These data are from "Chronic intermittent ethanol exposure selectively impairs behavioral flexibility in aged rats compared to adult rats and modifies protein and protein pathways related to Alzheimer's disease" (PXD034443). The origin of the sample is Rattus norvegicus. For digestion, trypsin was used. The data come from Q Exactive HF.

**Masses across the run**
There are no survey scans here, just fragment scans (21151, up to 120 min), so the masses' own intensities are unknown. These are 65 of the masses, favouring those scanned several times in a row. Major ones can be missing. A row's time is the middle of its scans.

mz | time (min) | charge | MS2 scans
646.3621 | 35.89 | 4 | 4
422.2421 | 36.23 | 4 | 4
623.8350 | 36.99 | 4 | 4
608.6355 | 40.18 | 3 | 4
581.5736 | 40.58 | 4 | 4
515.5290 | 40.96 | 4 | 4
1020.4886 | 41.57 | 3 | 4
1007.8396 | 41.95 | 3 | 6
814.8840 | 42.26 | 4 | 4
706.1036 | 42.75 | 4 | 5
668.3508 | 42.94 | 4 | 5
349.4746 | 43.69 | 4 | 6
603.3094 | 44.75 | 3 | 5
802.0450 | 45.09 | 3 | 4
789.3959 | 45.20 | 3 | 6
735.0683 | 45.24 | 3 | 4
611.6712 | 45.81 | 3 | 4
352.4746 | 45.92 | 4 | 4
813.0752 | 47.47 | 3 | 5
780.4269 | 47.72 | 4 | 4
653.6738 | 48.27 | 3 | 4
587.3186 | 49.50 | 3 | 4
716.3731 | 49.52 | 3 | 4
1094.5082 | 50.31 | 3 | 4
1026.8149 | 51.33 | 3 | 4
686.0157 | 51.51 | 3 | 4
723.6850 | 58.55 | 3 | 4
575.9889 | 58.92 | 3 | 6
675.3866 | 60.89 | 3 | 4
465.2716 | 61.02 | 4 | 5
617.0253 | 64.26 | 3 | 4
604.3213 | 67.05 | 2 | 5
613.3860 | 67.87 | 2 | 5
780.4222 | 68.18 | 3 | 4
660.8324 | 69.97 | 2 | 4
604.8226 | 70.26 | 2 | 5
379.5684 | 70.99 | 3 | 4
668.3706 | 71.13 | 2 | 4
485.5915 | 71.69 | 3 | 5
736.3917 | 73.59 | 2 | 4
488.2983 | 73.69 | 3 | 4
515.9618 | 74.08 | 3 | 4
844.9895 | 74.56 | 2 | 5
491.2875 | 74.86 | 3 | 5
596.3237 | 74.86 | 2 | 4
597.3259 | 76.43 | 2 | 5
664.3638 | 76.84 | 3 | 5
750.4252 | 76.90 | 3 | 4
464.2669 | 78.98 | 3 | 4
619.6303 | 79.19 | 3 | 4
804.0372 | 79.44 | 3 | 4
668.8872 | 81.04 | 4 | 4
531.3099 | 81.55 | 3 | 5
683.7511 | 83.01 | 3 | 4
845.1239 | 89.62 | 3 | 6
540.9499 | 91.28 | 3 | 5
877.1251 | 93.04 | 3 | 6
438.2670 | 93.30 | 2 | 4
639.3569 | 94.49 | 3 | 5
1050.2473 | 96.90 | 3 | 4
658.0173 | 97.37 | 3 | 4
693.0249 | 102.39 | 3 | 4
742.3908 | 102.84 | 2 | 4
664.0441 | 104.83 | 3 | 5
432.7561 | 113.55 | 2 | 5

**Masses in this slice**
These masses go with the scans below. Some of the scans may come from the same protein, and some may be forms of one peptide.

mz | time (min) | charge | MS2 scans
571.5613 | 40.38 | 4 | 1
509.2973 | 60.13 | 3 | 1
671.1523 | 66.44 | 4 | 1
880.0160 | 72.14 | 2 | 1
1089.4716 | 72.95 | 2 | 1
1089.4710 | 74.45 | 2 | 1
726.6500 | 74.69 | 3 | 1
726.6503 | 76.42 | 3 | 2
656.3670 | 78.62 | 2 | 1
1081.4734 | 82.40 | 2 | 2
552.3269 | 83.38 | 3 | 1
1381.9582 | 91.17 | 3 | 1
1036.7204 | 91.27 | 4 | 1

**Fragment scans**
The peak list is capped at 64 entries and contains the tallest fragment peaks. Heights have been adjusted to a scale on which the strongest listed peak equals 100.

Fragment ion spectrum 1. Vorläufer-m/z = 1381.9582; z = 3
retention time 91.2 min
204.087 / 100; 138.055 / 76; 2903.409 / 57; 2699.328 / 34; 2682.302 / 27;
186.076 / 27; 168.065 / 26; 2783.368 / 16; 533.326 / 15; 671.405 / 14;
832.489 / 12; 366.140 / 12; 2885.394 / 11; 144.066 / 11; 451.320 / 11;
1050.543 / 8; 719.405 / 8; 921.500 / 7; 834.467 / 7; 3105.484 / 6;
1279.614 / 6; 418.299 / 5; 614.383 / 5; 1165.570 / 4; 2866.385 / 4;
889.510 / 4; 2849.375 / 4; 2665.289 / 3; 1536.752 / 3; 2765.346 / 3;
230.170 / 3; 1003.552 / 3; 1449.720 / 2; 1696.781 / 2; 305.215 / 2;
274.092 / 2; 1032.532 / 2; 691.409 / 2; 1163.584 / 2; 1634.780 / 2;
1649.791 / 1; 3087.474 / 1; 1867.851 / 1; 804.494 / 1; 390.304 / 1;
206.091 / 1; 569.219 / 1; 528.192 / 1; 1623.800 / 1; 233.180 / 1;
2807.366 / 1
Candidate sequences:
1) (+304.21)-LDWLGNC(+57.02)SGLNDESYGYK(+304.21) carrying about 1445 Da of N-glycan of unsettled composition [90%]
From: Sodium/potassium-transporting ATPase subunit beta-1 (Atp1b1, P07340)
Fragment matches: 138.055 HexNAc fragment | 144.066 HexNAc fragment | 168.065 HexNAc-2H2O | 186.076 HexNAc-H2O | 204.087 HexNAc | 305.215 whole tag | 366.140 HexHexNAc | 390.304 a(1) | 418.299 b(1) | 451.320 y(1) | 528.192 Hex2HexNAc | 533.326 b(2) | 614.383 y(2) | 671.405 y(3) | 691.409 a(3) | 719.405 b(3) | 804.494 a(4) | 832.489 b(4) | 834.467 y(4) | 889.510 b(5) | 921.500 y(5) | 1003.552 b(6) | 1032.532 y(6)-H2O | 1050.543 y(6) | 1163.584 b(7) | 1165.570 y(7) | 1279.614 y(8) | 1449.720 y(10) | 1536.752 y(11) | 1649.791 b(12) | 1696.781 y(12) | 1867.851 y(14) | 2699.328 Y0 | 3105.484 Y2

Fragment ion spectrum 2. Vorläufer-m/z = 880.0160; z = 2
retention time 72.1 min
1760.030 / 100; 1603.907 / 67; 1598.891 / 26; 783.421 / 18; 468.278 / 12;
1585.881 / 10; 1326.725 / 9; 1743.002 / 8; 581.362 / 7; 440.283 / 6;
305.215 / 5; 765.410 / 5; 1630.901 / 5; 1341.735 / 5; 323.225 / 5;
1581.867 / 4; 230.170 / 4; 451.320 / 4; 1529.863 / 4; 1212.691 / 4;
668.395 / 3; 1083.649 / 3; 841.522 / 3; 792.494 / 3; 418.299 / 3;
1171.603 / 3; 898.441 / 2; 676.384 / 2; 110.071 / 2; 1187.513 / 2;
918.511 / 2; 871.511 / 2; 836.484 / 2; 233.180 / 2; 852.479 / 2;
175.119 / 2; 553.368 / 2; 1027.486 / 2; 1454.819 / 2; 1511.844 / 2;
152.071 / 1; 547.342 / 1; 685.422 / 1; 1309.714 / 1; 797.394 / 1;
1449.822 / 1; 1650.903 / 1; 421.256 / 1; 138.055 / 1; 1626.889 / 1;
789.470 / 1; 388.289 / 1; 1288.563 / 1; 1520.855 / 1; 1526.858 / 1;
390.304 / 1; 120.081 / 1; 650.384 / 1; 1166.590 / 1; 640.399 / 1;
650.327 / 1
Candidate sequences:
1) (+304.21)-LEEIESFRK(+304.21) [90%]
From: ERC protein 2 (Erc2, Q8K3M6)
Fragment matches: 120.081 Imm-F | 305.215 whole tag | 390.304 a(1) | 418.299 b(1) | 451.320 y(1) | 547.342 b(2) | 676.384 b(3) | 789.470 b(4) | 841.522 y(4) | 871.511 precursor-NH3^2+ | 918.511 b(5) | 1083.649 y(6) | 1212.691 y(7) | 1341.735 y(8)

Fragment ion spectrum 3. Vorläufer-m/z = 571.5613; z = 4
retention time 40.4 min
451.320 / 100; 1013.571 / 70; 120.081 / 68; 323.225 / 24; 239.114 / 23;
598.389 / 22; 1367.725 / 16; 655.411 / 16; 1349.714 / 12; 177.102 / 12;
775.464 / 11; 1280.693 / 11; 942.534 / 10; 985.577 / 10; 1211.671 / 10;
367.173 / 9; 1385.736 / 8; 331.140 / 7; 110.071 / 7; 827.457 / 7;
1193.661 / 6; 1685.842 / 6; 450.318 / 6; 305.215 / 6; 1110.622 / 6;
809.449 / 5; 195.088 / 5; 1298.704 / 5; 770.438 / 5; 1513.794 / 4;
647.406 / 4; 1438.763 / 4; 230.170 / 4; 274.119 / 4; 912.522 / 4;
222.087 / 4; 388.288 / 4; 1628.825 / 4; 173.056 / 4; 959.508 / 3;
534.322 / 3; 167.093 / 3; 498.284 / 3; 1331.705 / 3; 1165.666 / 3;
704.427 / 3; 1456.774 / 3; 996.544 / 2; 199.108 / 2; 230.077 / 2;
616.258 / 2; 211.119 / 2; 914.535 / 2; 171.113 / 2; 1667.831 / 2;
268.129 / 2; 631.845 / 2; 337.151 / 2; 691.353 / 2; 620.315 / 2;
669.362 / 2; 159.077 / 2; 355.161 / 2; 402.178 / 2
Candidate sequences:
1) (+304.21)-THQISAAPTSSAGDGFK(+304.21) [98%]
From: Sterol carrier protein 2 (Scp2, P11915)
Fragment matches: 110.071 Imm-H | 120.081 Imm-F | 159.077 int SA | 171.113 int PT-CO | 173.056 int GD | 199.108 int PT | 230.077 int GDG | 305.215 whole tag | 451.320 y(1) | 498.284 b(7)-H2O^2+ | 598.389 y(2) | 655.411 y(3) | 770.438 y(4) | 809.449 y(5)-H2O | 827.457 y(5) | 914.535 a(6) | 942.534 b(6) | 985.577 a(7) | 996.544 b(7)-NH3 | 1013.571 b(7) | 1110.622 b(8) | 1193.661 b(9)-H2O | 1211.671 b(9) | 1280.693 b(10)-H2O | 1298.704 b(10) | 1367.725 b(11)-H2O | 1385.736 b(11) | 1438.763 b(12)-H2O | 1456.774 b(12) | 1513.794 b(13) | 1628.825 b(14) | 1667.831 b(15)-H2O | 1685.842 b(15)

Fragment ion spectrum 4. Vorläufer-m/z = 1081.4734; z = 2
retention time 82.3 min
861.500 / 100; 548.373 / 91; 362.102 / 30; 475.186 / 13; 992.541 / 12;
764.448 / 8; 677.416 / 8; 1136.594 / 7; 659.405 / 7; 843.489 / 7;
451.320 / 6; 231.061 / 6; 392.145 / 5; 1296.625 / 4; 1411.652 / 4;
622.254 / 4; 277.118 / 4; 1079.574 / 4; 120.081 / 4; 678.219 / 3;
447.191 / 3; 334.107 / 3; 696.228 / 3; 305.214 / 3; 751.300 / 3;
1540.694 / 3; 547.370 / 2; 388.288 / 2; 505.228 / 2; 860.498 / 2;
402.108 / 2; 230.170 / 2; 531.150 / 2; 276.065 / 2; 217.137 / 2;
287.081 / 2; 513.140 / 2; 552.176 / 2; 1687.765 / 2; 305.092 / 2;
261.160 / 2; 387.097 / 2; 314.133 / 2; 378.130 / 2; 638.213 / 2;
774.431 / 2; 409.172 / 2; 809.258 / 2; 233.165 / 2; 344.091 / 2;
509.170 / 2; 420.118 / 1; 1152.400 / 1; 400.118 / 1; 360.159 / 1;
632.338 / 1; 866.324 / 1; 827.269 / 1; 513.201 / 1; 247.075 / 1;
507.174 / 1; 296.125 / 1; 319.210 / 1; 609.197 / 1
Candidate sequences:
1) DDMIFEDC(+57.02)GSMPSEPK(+304.21) [99%]
From: Sodium/potassium-transporting ATPase subunit beta-1 (Atp1b1, P07340)
Fragment matches: 120.081 Imm-F | 231.061 b(2) | 233.165 int IF-CO | 247.075 int DM | 261.160 int IF | 276.065 int DC(+57.02) | 277.118 int FE | 287.081 int C(+57.02)GS-H2O | 296.125 int PSE-H2O | 305.092 int C(+57.02)GS | 305.214 whole tag | 314.133 int PSE | 334.107 a(3) | 344.091 b(3)-H2O | 360.159 int DMI | 362.102 b(3) | 392.145 int FED | 420.118 int DC(+57.02)GS | 447.191 a(4) | 451.320 y(1) | 475.186 b(4) | 505.228 int IFED | 548.373 y(2) | 552.176 int FEDC(+57.02) | 622.254 b(5) | 659.405 y(3)-H2O | 677.416 y(3) | 751.300 b(6) | 764.448 y(4) | 843.489 y(5)-H2O | 861.500 y(5) | 866.324 b(7) | 992.541 y(6) | 1079.574 y(7) | 1136.594 y(8) | 1152.400 b(10)-H2O | 1296.625 y(9) | 1411.652 y(10) | 1540.694 y(11) | 1687.765 y(12)

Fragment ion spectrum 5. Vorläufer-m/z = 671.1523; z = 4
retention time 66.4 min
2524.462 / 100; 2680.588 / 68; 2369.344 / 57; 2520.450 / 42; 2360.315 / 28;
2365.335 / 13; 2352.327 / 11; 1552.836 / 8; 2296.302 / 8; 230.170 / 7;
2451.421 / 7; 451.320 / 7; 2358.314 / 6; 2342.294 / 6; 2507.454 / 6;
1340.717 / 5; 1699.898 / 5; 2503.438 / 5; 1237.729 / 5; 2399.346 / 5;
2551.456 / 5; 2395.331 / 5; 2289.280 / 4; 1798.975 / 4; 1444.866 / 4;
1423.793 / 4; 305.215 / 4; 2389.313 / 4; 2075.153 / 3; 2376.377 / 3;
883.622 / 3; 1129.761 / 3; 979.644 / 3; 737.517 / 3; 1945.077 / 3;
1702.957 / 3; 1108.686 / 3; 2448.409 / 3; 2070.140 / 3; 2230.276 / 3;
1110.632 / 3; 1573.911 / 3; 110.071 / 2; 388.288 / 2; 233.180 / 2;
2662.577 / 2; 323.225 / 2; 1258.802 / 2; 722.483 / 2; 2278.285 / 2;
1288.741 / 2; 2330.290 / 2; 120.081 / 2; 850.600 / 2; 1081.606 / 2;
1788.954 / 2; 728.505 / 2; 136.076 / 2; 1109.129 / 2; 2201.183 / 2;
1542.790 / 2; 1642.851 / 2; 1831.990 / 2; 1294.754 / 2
Candidate sequences:
1) (+304.21)-K(+304.21)LEEEGEEFVK(+304.21)K(+304.21) [90%]
From: Sterol carrier protein 2 (Scp2, P11915)
Fragment matches: 120.081 Imm-F | 305.215 whole tag | 451.320 y(1) | 737.517 b(1) | 850.600 b(2) | 883.622 y(2) | 979.644 b(3) | 1108.686 b(4) | 1129.761 y(4) | 1237.729 b(5) | 1258.802 y(5) | 1294.754 b(6) | 1423.793 b(7) | 1444.866 y(7) | 1552.836 b(8) | 1573.911 y(8) | 1699.898 b(9) | 1702.957 y(9) | 1798.975 b(10) | 1831.990 y(10) | 1945.077 y(11)

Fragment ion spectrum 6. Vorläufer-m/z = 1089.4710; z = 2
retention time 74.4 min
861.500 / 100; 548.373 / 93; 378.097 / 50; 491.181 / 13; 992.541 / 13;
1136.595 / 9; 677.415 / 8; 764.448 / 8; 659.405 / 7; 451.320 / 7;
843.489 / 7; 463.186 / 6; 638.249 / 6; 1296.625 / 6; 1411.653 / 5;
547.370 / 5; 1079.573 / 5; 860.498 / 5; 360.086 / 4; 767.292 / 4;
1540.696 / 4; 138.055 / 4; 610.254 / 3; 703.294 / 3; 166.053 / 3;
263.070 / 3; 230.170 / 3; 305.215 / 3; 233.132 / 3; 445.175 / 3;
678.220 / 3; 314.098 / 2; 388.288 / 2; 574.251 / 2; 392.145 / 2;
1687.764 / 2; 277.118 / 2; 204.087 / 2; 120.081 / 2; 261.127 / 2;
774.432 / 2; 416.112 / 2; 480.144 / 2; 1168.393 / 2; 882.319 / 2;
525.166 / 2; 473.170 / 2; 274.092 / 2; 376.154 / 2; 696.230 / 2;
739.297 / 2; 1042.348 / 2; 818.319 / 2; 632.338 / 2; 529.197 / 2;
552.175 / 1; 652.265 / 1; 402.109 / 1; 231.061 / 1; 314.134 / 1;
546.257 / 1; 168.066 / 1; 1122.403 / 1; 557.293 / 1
Compared with scan 4, this peptide measures about 16.00 Da heavier. Shared peaks include that scan's y(5), y(6), y(7), y(8), y(9), y(10), y(11) and y(12). Shifted by that mass: that scan's b(3) to 378.097, b(4) to 491.181, b(5) to 638.249, b(6) to 767.292, b(7) to 882.319.
Candidate sequences:
1) DDM(+15.99)IFEDC(+57.02)GSMPSEPK(+304.21) [99%]
From: Sodium/potassium-transporting ATPase subunit beta-1 (Atp1b1, P07340)
Fragment matches: 120.081 Imm-F | 231.061 b(2) | 233.132 int M(+15.99)I-CO | 261.127 int M(+15.99)I | 263.070 int DM(+15.99) | 277.118 int FE | 305.215 whole tag | 314.098 b(3)-CH4SO | 314.134 int PSE | 360.086 b(3)-H2O | 376.154 int DM(+15.99)I | 378.097 b(3) | 392.145 int FED | 445.175 int MPSE | 451.320 y(1) | 463.186 a(4) | 473.170 b(4)-H2O | 491.181 b(4) | 548.373 y(2) | 552.175 int FEDC(+57.02) | 574.251 b(5)-CH4SO | 610.254 a(5) | 638.249 b(5) | 659.405 y(3)-H2O | 677.415 y(3) | 703.294 b(6)-CH4SO | 739.297 a(6) | 764.448 y(4) | 767.292 b(6) | 818.319 b(7)-CH4SO | 843.489 y(5)-H2O | 861.500 y(5) | 882.319 b(7) | 992.541 y(6) | 1042.348 b(8) | 1079.573 y(7) | 1122.403 b(10)-CH4SO | 1136.595 y(8) | 1168.393 b(10)-H2O | 1296.625 y(9) | 1411.653 y(10) | 1540.696 y(11) | 1687.764 y(12)

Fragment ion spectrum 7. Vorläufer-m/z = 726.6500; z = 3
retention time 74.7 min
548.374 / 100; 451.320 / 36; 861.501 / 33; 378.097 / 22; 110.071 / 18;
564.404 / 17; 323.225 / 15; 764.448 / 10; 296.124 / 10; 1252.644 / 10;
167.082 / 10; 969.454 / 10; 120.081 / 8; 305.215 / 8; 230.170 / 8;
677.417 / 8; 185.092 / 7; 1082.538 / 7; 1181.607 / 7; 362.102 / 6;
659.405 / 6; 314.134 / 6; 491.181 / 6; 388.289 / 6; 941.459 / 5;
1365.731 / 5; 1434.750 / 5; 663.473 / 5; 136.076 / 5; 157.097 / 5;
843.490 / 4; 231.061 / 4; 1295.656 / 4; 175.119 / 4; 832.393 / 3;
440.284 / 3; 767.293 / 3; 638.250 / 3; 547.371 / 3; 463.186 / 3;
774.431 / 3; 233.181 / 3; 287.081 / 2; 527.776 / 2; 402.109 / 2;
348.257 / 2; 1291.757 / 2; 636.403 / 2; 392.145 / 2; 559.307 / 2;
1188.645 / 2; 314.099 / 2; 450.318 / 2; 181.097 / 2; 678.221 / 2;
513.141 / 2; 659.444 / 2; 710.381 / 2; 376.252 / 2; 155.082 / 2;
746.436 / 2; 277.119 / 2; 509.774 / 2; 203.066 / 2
Same neutral mass as scan 6, in a different charge state and at about the same time. Shared peaks include scan 6's b(4), b(5), b(6), y(1), y(2), y(3), y(4) and y(5).
Candidate sequences:
1) DDM(+15.99)IFEDC(+57.02)GSMPSEPK(+304.21) [99%]
From: Sodium/potassium-transporting ATPase subunit beta-1 (Atp1b1, P07340)
Fragment matches: 120.081 Imm-F | 157.097 int PS-CO | 167.082 int PS-H2O | 185.092 int PS | 203.066 a(2) | 231.061 b(2) | 277.119 int FE | 296.124 int PSE-H2O | 305.215 whole tag | 314.099 b(3)-CH4SO | 314.134 int PSE | 378.097 b(3) | 392.145 int FED | 451.320 y(1) | 463.186 a(4) | 491.181 b(4) | 548.374 y(2) | 638.250 b(5) | 659.405 y(3)-H2O | 677.417 y(3) | 746.436 y(4)-H2O | 764.448 y(4) | 767.293 b(6) | 843.490 y(5)-H2O | 861.501 y(5)

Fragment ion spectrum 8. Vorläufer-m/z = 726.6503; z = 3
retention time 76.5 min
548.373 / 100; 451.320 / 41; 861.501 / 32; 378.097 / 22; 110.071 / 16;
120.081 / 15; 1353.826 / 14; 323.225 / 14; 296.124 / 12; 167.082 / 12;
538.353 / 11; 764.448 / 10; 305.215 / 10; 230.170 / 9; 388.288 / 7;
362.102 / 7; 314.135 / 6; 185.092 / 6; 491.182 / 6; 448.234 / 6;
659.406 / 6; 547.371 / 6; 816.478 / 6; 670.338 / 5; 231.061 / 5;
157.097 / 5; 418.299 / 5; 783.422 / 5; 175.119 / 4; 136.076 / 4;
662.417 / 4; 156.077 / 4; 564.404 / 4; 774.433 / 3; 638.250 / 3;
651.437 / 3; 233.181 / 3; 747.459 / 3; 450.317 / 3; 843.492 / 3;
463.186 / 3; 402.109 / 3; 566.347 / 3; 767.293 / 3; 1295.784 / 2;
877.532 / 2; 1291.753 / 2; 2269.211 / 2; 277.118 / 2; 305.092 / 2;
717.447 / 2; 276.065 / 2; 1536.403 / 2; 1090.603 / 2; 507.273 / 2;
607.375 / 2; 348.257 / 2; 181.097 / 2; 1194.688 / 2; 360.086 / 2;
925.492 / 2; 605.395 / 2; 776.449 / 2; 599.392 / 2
The same precursor as scan 7, but 2 min later. Recurring here: scan 7's b(3), b(4), b(5), b(6), y(1), y(2), y(4) and y(5).
Candidate sequences:
1) DDM(+15.99)IFEDC(+57.02)GSMPSEPK(+304.21) [99%]
From: Sodium/potassium-transporting ATPase subunit beta-1 (Atp1b1, P07340)
Fragment matches: 120.081 Imm-F | 157.097 int PS-CO | 167.082 int PS-H2O | 185.092 int PS | 231.061 b(2) | 276.065 int DC(+57.02) | 277.118 int FE | 296.124 int PSE-H2O | 305.092 int C(+57.02)GS | 305.215 whole tag | 314.135 int PSE | 360.086 b(3)-H2O | 378.097 b(3) | 451.320 y(1) | 463.186 a(4) | 491.182 b(4) | 548.373 y(2) | 638.250 b(5) | 659.406 y(3)-H2O | 764.448 y(4) | 767.293 b(6) | 843.492 y(5)-H2O | 861.501 y(5)

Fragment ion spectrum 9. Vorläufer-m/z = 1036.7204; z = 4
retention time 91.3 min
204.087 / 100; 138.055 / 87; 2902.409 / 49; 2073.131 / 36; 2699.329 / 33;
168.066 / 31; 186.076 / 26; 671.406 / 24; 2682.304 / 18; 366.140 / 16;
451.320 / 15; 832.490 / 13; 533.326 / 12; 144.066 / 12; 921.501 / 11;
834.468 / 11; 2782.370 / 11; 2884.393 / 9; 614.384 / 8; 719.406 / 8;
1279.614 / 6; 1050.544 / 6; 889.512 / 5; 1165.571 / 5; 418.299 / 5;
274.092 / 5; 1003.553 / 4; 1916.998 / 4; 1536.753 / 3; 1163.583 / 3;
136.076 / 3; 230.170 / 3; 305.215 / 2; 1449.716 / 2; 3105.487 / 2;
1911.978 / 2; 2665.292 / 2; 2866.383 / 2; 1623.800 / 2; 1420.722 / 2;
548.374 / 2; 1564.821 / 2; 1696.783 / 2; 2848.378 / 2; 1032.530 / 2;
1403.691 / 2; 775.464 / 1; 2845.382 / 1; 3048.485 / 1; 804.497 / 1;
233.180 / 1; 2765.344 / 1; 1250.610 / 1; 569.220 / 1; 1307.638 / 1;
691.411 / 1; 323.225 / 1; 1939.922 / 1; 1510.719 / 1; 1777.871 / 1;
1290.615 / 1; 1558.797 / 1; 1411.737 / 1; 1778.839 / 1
Candidate sequences:
1) (+304.21)-LDWLGNC(+57.02)SGLNDESYGYK(+304.21) plus an N-glycan near 1445 Da; its composition is open [90%]
From: Sodium/potassium-transporting ATPase subunit beta-1 (Atp1b1, P07340)
Fragment matches: 136.076 Imm-Y | 138.055 HexNAc fragment | 144.066 HexNAc fragment | 168.066 HexNAc-2H2O | 186.076 HexNAc-H2O | 204.087 HexNAc | 305.215 whole tag | 366.140 HexHexNAc | 418.299 b(1) | 451.320 y(1) | 533.326 b(2) | 614.384 y(2) | 671.406 y(3) | 691.411 a(3) | 719.406 b(3) | 804.497 a(4) | 832.490 b(4) | 834.468 y(4) | 889.512 b(5) | 921.501 y(5) | 1003.553 b(6) | 1032.530 y(6)-H2O | 1050.544 y(6) | 1163.583 b(7) | 1165.571 y(7) | 1250.610 b(8) | 1279.614 y(8) | 1290.615 b(9)-NH3 | 1307.638 b(9) | 1403.691 b(10)-NH3 | 1420.722 b(10) | 1449.716 y(10) | 1536.753 y(11) | 1696.783 y(12) | 1778.839 b(13) | 2699.329 Y0 | 2902.409 Y1 | 3048.485 Y1+Fuc | 3105.487 Y2

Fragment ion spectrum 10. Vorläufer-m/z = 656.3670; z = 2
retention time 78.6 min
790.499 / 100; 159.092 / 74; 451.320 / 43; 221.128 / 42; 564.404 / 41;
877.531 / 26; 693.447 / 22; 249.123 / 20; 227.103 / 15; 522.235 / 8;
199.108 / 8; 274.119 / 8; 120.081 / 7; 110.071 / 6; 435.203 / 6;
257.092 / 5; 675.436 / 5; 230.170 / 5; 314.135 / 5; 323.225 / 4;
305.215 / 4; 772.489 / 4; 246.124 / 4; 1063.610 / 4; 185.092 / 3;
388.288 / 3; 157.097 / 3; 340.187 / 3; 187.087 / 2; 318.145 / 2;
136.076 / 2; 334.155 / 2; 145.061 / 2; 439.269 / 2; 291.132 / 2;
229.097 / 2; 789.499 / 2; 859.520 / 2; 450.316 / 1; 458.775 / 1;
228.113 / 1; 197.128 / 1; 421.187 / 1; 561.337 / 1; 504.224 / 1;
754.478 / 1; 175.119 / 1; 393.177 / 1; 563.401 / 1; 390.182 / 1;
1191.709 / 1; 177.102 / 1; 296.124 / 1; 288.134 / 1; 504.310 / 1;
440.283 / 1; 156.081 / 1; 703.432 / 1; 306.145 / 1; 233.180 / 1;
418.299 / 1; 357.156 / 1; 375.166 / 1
Candidate sequences:
1) TFWSPELK(+304.21) [99%]
From: ERC protein 2 (Erc2, Q8K3M6) (or a close relative)
Fragment matches: 120.081 Imm-F | 157.097 int SP-CO | 159.092 Imm-W | 185.092 int SP | 199.108 int PE-CO | 221.128 a(2) | 227.103 int PE | 246.124 int WS-CO | 249.123 b(2) | 274.119 int WS | 296.124 int SPE-H2O | 305.215 whole tag | 314.135 int SPE | 334.155 int FW | 340.187 int PEL | 421.187 int FWS | 435.203 b(3) | 439.269 y(5)^2+ | 451.320 y(1) | 504.224 b(4)-H2O | 522.235 b(4) | 564.404 y(2) | 675.436 y(3)-H2O | 693.447 y(3) | 772.489 y(4)-H2O | 790.499 y(4) | 859.520 y(5)-H2O | 877.531 y(5) | 1063.610 y(6)

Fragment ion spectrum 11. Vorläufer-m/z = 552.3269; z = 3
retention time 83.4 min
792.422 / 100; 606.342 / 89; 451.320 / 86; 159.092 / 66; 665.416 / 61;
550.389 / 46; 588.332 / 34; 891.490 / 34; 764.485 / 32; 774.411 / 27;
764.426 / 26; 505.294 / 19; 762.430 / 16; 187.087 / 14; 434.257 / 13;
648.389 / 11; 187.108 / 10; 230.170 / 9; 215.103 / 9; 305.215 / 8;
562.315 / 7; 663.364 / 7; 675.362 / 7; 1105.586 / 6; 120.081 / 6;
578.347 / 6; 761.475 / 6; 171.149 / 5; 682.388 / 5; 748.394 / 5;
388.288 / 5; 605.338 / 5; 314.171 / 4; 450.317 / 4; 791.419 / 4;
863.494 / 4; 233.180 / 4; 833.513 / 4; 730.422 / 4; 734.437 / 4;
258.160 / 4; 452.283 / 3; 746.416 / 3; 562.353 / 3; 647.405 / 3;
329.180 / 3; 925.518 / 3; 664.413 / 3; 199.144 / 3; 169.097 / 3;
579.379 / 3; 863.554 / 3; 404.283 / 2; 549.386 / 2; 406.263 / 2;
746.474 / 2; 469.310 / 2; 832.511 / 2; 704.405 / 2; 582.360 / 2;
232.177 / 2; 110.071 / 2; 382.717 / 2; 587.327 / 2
Candidate sequences:
1) (+304.21)-EATWVVDVK(+304.21) [99%]
From: Sterol carrier protein 2 (Scp2, P11915)
Fragment matches: 159.092 Imm-W | 171.149 int VV-CO | 187.108 int VD-CO | 199.144 int VV | 215.103 int VD | 305.215 whole tag | 314.171 int VVD | 406.263 a(1) | 434.257 b(1) | 451.320 y(1) | 505.294 b(2) | 550.389 y(2) | 578.347 a(3) | 588.332 b(3)-H2O | 606.342 b(3) | 647.405 y(3)-H2O | 648.389 y(3)-NH3 | 665.416 y(3) | 746.474 y(4)-H2O | 764.426 a(4) | 764.485 y(4) | 774.411 b(4)-H2O | 792.422 b(4) | 863.494 a(5) | 863.554 y(5) | 891.490 b(5) | 1105.586 b(7)

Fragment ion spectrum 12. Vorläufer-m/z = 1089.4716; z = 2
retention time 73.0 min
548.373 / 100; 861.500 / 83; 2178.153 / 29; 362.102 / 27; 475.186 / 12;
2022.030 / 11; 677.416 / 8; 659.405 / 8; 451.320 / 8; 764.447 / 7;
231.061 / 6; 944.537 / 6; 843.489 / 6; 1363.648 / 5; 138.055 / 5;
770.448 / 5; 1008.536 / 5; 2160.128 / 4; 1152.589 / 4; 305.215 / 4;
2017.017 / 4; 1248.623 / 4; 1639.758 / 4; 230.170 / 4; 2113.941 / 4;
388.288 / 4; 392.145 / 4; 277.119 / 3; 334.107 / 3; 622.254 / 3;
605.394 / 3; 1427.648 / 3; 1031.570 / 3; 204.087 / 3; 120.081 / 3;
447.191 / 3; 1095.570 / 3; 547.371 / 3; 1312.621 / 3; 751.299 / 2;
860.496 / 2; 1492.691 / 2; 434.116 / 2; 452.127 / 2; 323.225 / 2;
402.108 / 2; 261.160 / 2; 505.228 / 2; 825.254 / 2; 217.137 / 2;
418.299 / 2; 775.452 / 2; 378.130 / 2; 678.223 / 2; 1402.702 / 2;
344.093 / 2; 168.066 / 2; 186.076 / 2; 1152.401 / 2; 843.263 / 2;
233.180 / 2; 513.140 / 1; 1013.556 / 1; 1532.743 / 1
Same neutral mass as scan 8, in a different charge state, but 4 min earlier. A modification may sit on another residue here, which would move the fragments between the two sites. Recurring here: scan 8's b(2), y(1), y(2), y(4) and y(5).
Candidate sequences:
1) DDMIFEDC(+57.02)GSM(+15.99)PSEPK(+304.21) [99%]
From: Sodium/potassium-transporting ATPase subunit beta-1 (Atp1b1, P07340)
Fragment matches: 120.081 Imm-F | 231.061 b(2) | 261.160 int IF | 277.119 int FE | 305.215 whole tag | 334.107 a(3) | 344.093 b(3)-H2O | 362.102 b(3) | 392.145 int FED | 447.191 a(4) | 451.320 y(1) | 452.127 int C(+57.02)GSM(+15.99) | 475.186 b(4) | 505.228 int IFED | 548.373 y(2) | 622.254 b(5) | 659.405 y(3)-H2O | 677.416 y(3) | 751.299 b(6) | 764.447 y(4) | 843.489 y(5)-H2O | 861.500 y(5) | 944.537 y(6)-CH4SO | 1008.536 y(6) | 1031.570 y(7)-CH4SO | 1095.570 y(7) | 1152.401 b(10)-H2O | 1152.589 y(8) | 1248.623 y(9)-CH4SO | 1312.621 y(9) | 1363.648 y(10)-CH4SO | 1427.648 y(10) | 1492.691 y(11)-CH4SO | 1639.758 y(12)-CH4SO

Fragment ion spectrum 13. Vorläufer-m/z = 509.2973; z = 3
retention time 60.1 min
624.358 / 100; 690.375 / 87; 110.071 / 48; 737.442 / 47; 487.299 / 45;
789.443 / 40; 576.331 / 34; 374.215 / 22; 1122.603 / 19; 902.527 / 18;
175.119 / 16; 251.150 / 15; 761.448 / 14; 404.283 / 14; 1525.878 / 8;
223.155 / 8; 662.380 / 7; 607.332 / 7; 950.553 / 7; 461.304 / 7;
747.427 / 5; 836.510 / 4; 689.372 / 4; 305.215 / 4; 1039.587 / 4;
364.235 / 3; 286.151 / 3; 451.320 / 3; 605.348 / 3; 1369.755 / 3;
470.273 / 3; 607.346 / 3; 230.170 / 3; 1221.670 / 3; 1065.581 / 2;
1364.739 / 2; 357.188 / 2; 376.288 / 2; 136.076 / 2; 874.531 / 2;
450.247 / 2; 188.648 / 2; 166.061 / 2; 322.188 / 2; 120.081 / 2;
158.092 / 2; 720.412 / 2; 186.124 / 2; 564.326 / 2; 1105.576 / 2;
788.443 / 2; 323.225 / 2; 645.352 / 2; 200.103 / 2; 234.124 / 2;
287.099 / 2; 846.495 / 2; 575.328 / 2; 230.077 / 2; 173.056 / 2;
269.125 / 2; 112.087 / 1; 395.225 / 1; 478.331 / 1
Candidate sequences:
1) (+304.21)-VGDNVLHLAQR [99%]
From: Ferredoxin-2, mitochondrial (Fdx2, A6JNN6)
Fragment matches: 110.071 Imm-H | 112.087 Imm-R-NH3 | 158.092 y(1)-NH3 | 173.056 int GD | 175.119 y(1) | 200.103 int AQ | 223.155 int LH-CO | 230.077 int DN | 251.150 int LH | 286.151 y(2)-NH3 | 287.099 int GDN | 305.215 whole tag | 322.188 int HLA | 357.188 y(3)-NH3 | 364.235 int LHL | 374.215 y(3) | 376.288 a(1) | 404.283 b(1) | 450.247 int HLAQ | 461.304 b(2) | 470.273 y(4)-NH3 | 487.299 y(4) | 576.331 b(3) | 607.332 y(5)-NH3 | 624.358 y(5) | 662.380 a(4) | 690.375 b(4) | 720.412 y(6)-NH3 | 737.442 y(6) | 761.448 a(5) | 789.443 b(5) | 836.510 y(7) | 874.531 a(6) | 902.527 b(6) | 950.553 y(8) | 1039.587 b(7) | 1065.581 y(9) | 1105.576 y(10)-NH3 | 1122.603 y(10) | 1525.878 precursor

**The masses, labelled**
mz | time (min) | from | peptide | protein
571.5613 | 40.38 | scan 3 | (+304.21)-THQISAAPTSSAGDGFK(+304.21) | Scp2
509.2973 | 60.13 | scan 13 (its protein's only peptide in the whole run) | (+304.21)-VGDNVLHLAQR | Fdx2 (rests on one peptide)
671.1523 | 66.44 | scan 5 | (+304.21)-K(+304.21)LEEEGEEFVK(+304.21)K(+304.21) | Scp2
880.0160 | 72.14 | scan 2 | (+304.21)-LEEIESFRK(+304.21) | Erc2
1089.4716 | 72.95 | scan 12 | DDMIFEDC(+57.02)GSM(+15.99)PSEPK(+304.21) | Atp1b1
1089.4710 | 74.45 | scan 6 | DDM(+15.99)IFEDC(+57.02)GSMPSEPK(+304.21) | Atp1b1
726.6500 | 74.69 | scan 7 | DDM(+15.99)IFEDC(+57.02)GSMPSEPK(+304.21) | Atp1b1
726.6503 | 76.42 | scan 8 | DDM(+15.99)IFEDC(+57.02)GSMPSEPK(+304.21) | Atp1b1
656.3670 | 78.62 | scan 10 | TFWSPELK(+304.21) | Erc2 (or a close relative)
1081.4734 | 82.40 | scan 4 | DDMIFEDC(+57.02)GSMPSEPK(+304.21) | Atp1b1
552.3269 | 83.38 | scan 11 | (+304.21)-EATWVVDVK(+304.21) | Scp2
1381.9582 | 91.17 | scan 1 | (+304.21)-LDWLGNC(+57.02)SGLNDESYGYK(+304.21) carrying about 1445 Da of N-glycan of unsettled composition | Atp1b1
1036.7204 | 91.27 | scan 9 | (+304.21)-LDWLGNC(+57.02)SGLNDESYGYK(+304.21), glycosylated (about 1445 Da of glycan, composition uncertain) | Atp1b1

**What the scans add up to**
- Scans 1, 4, 6, 7, 8, 9 and 12: 2 peptides of Sodium/potassium-transporting ATPase subunit beta-1 (Atp1b1, P07340). These scans cover residues 119-134 and 153-170 of its 304 residues.
- Scans 2 and 10: 2 peptides of ERC protein 2 (Erc2, Q8K3M6). These scans cover residues 184-191 and 612-620 of its 957 residues. 1 of the peptides could also come from a close relative.
- Scans 3, 5 and 11: 3 peptides of Sterol carrier protein 2 (Scp2, P11915). These scans cover residues 416-432, 443-454 and 471-479 of its 547 residues.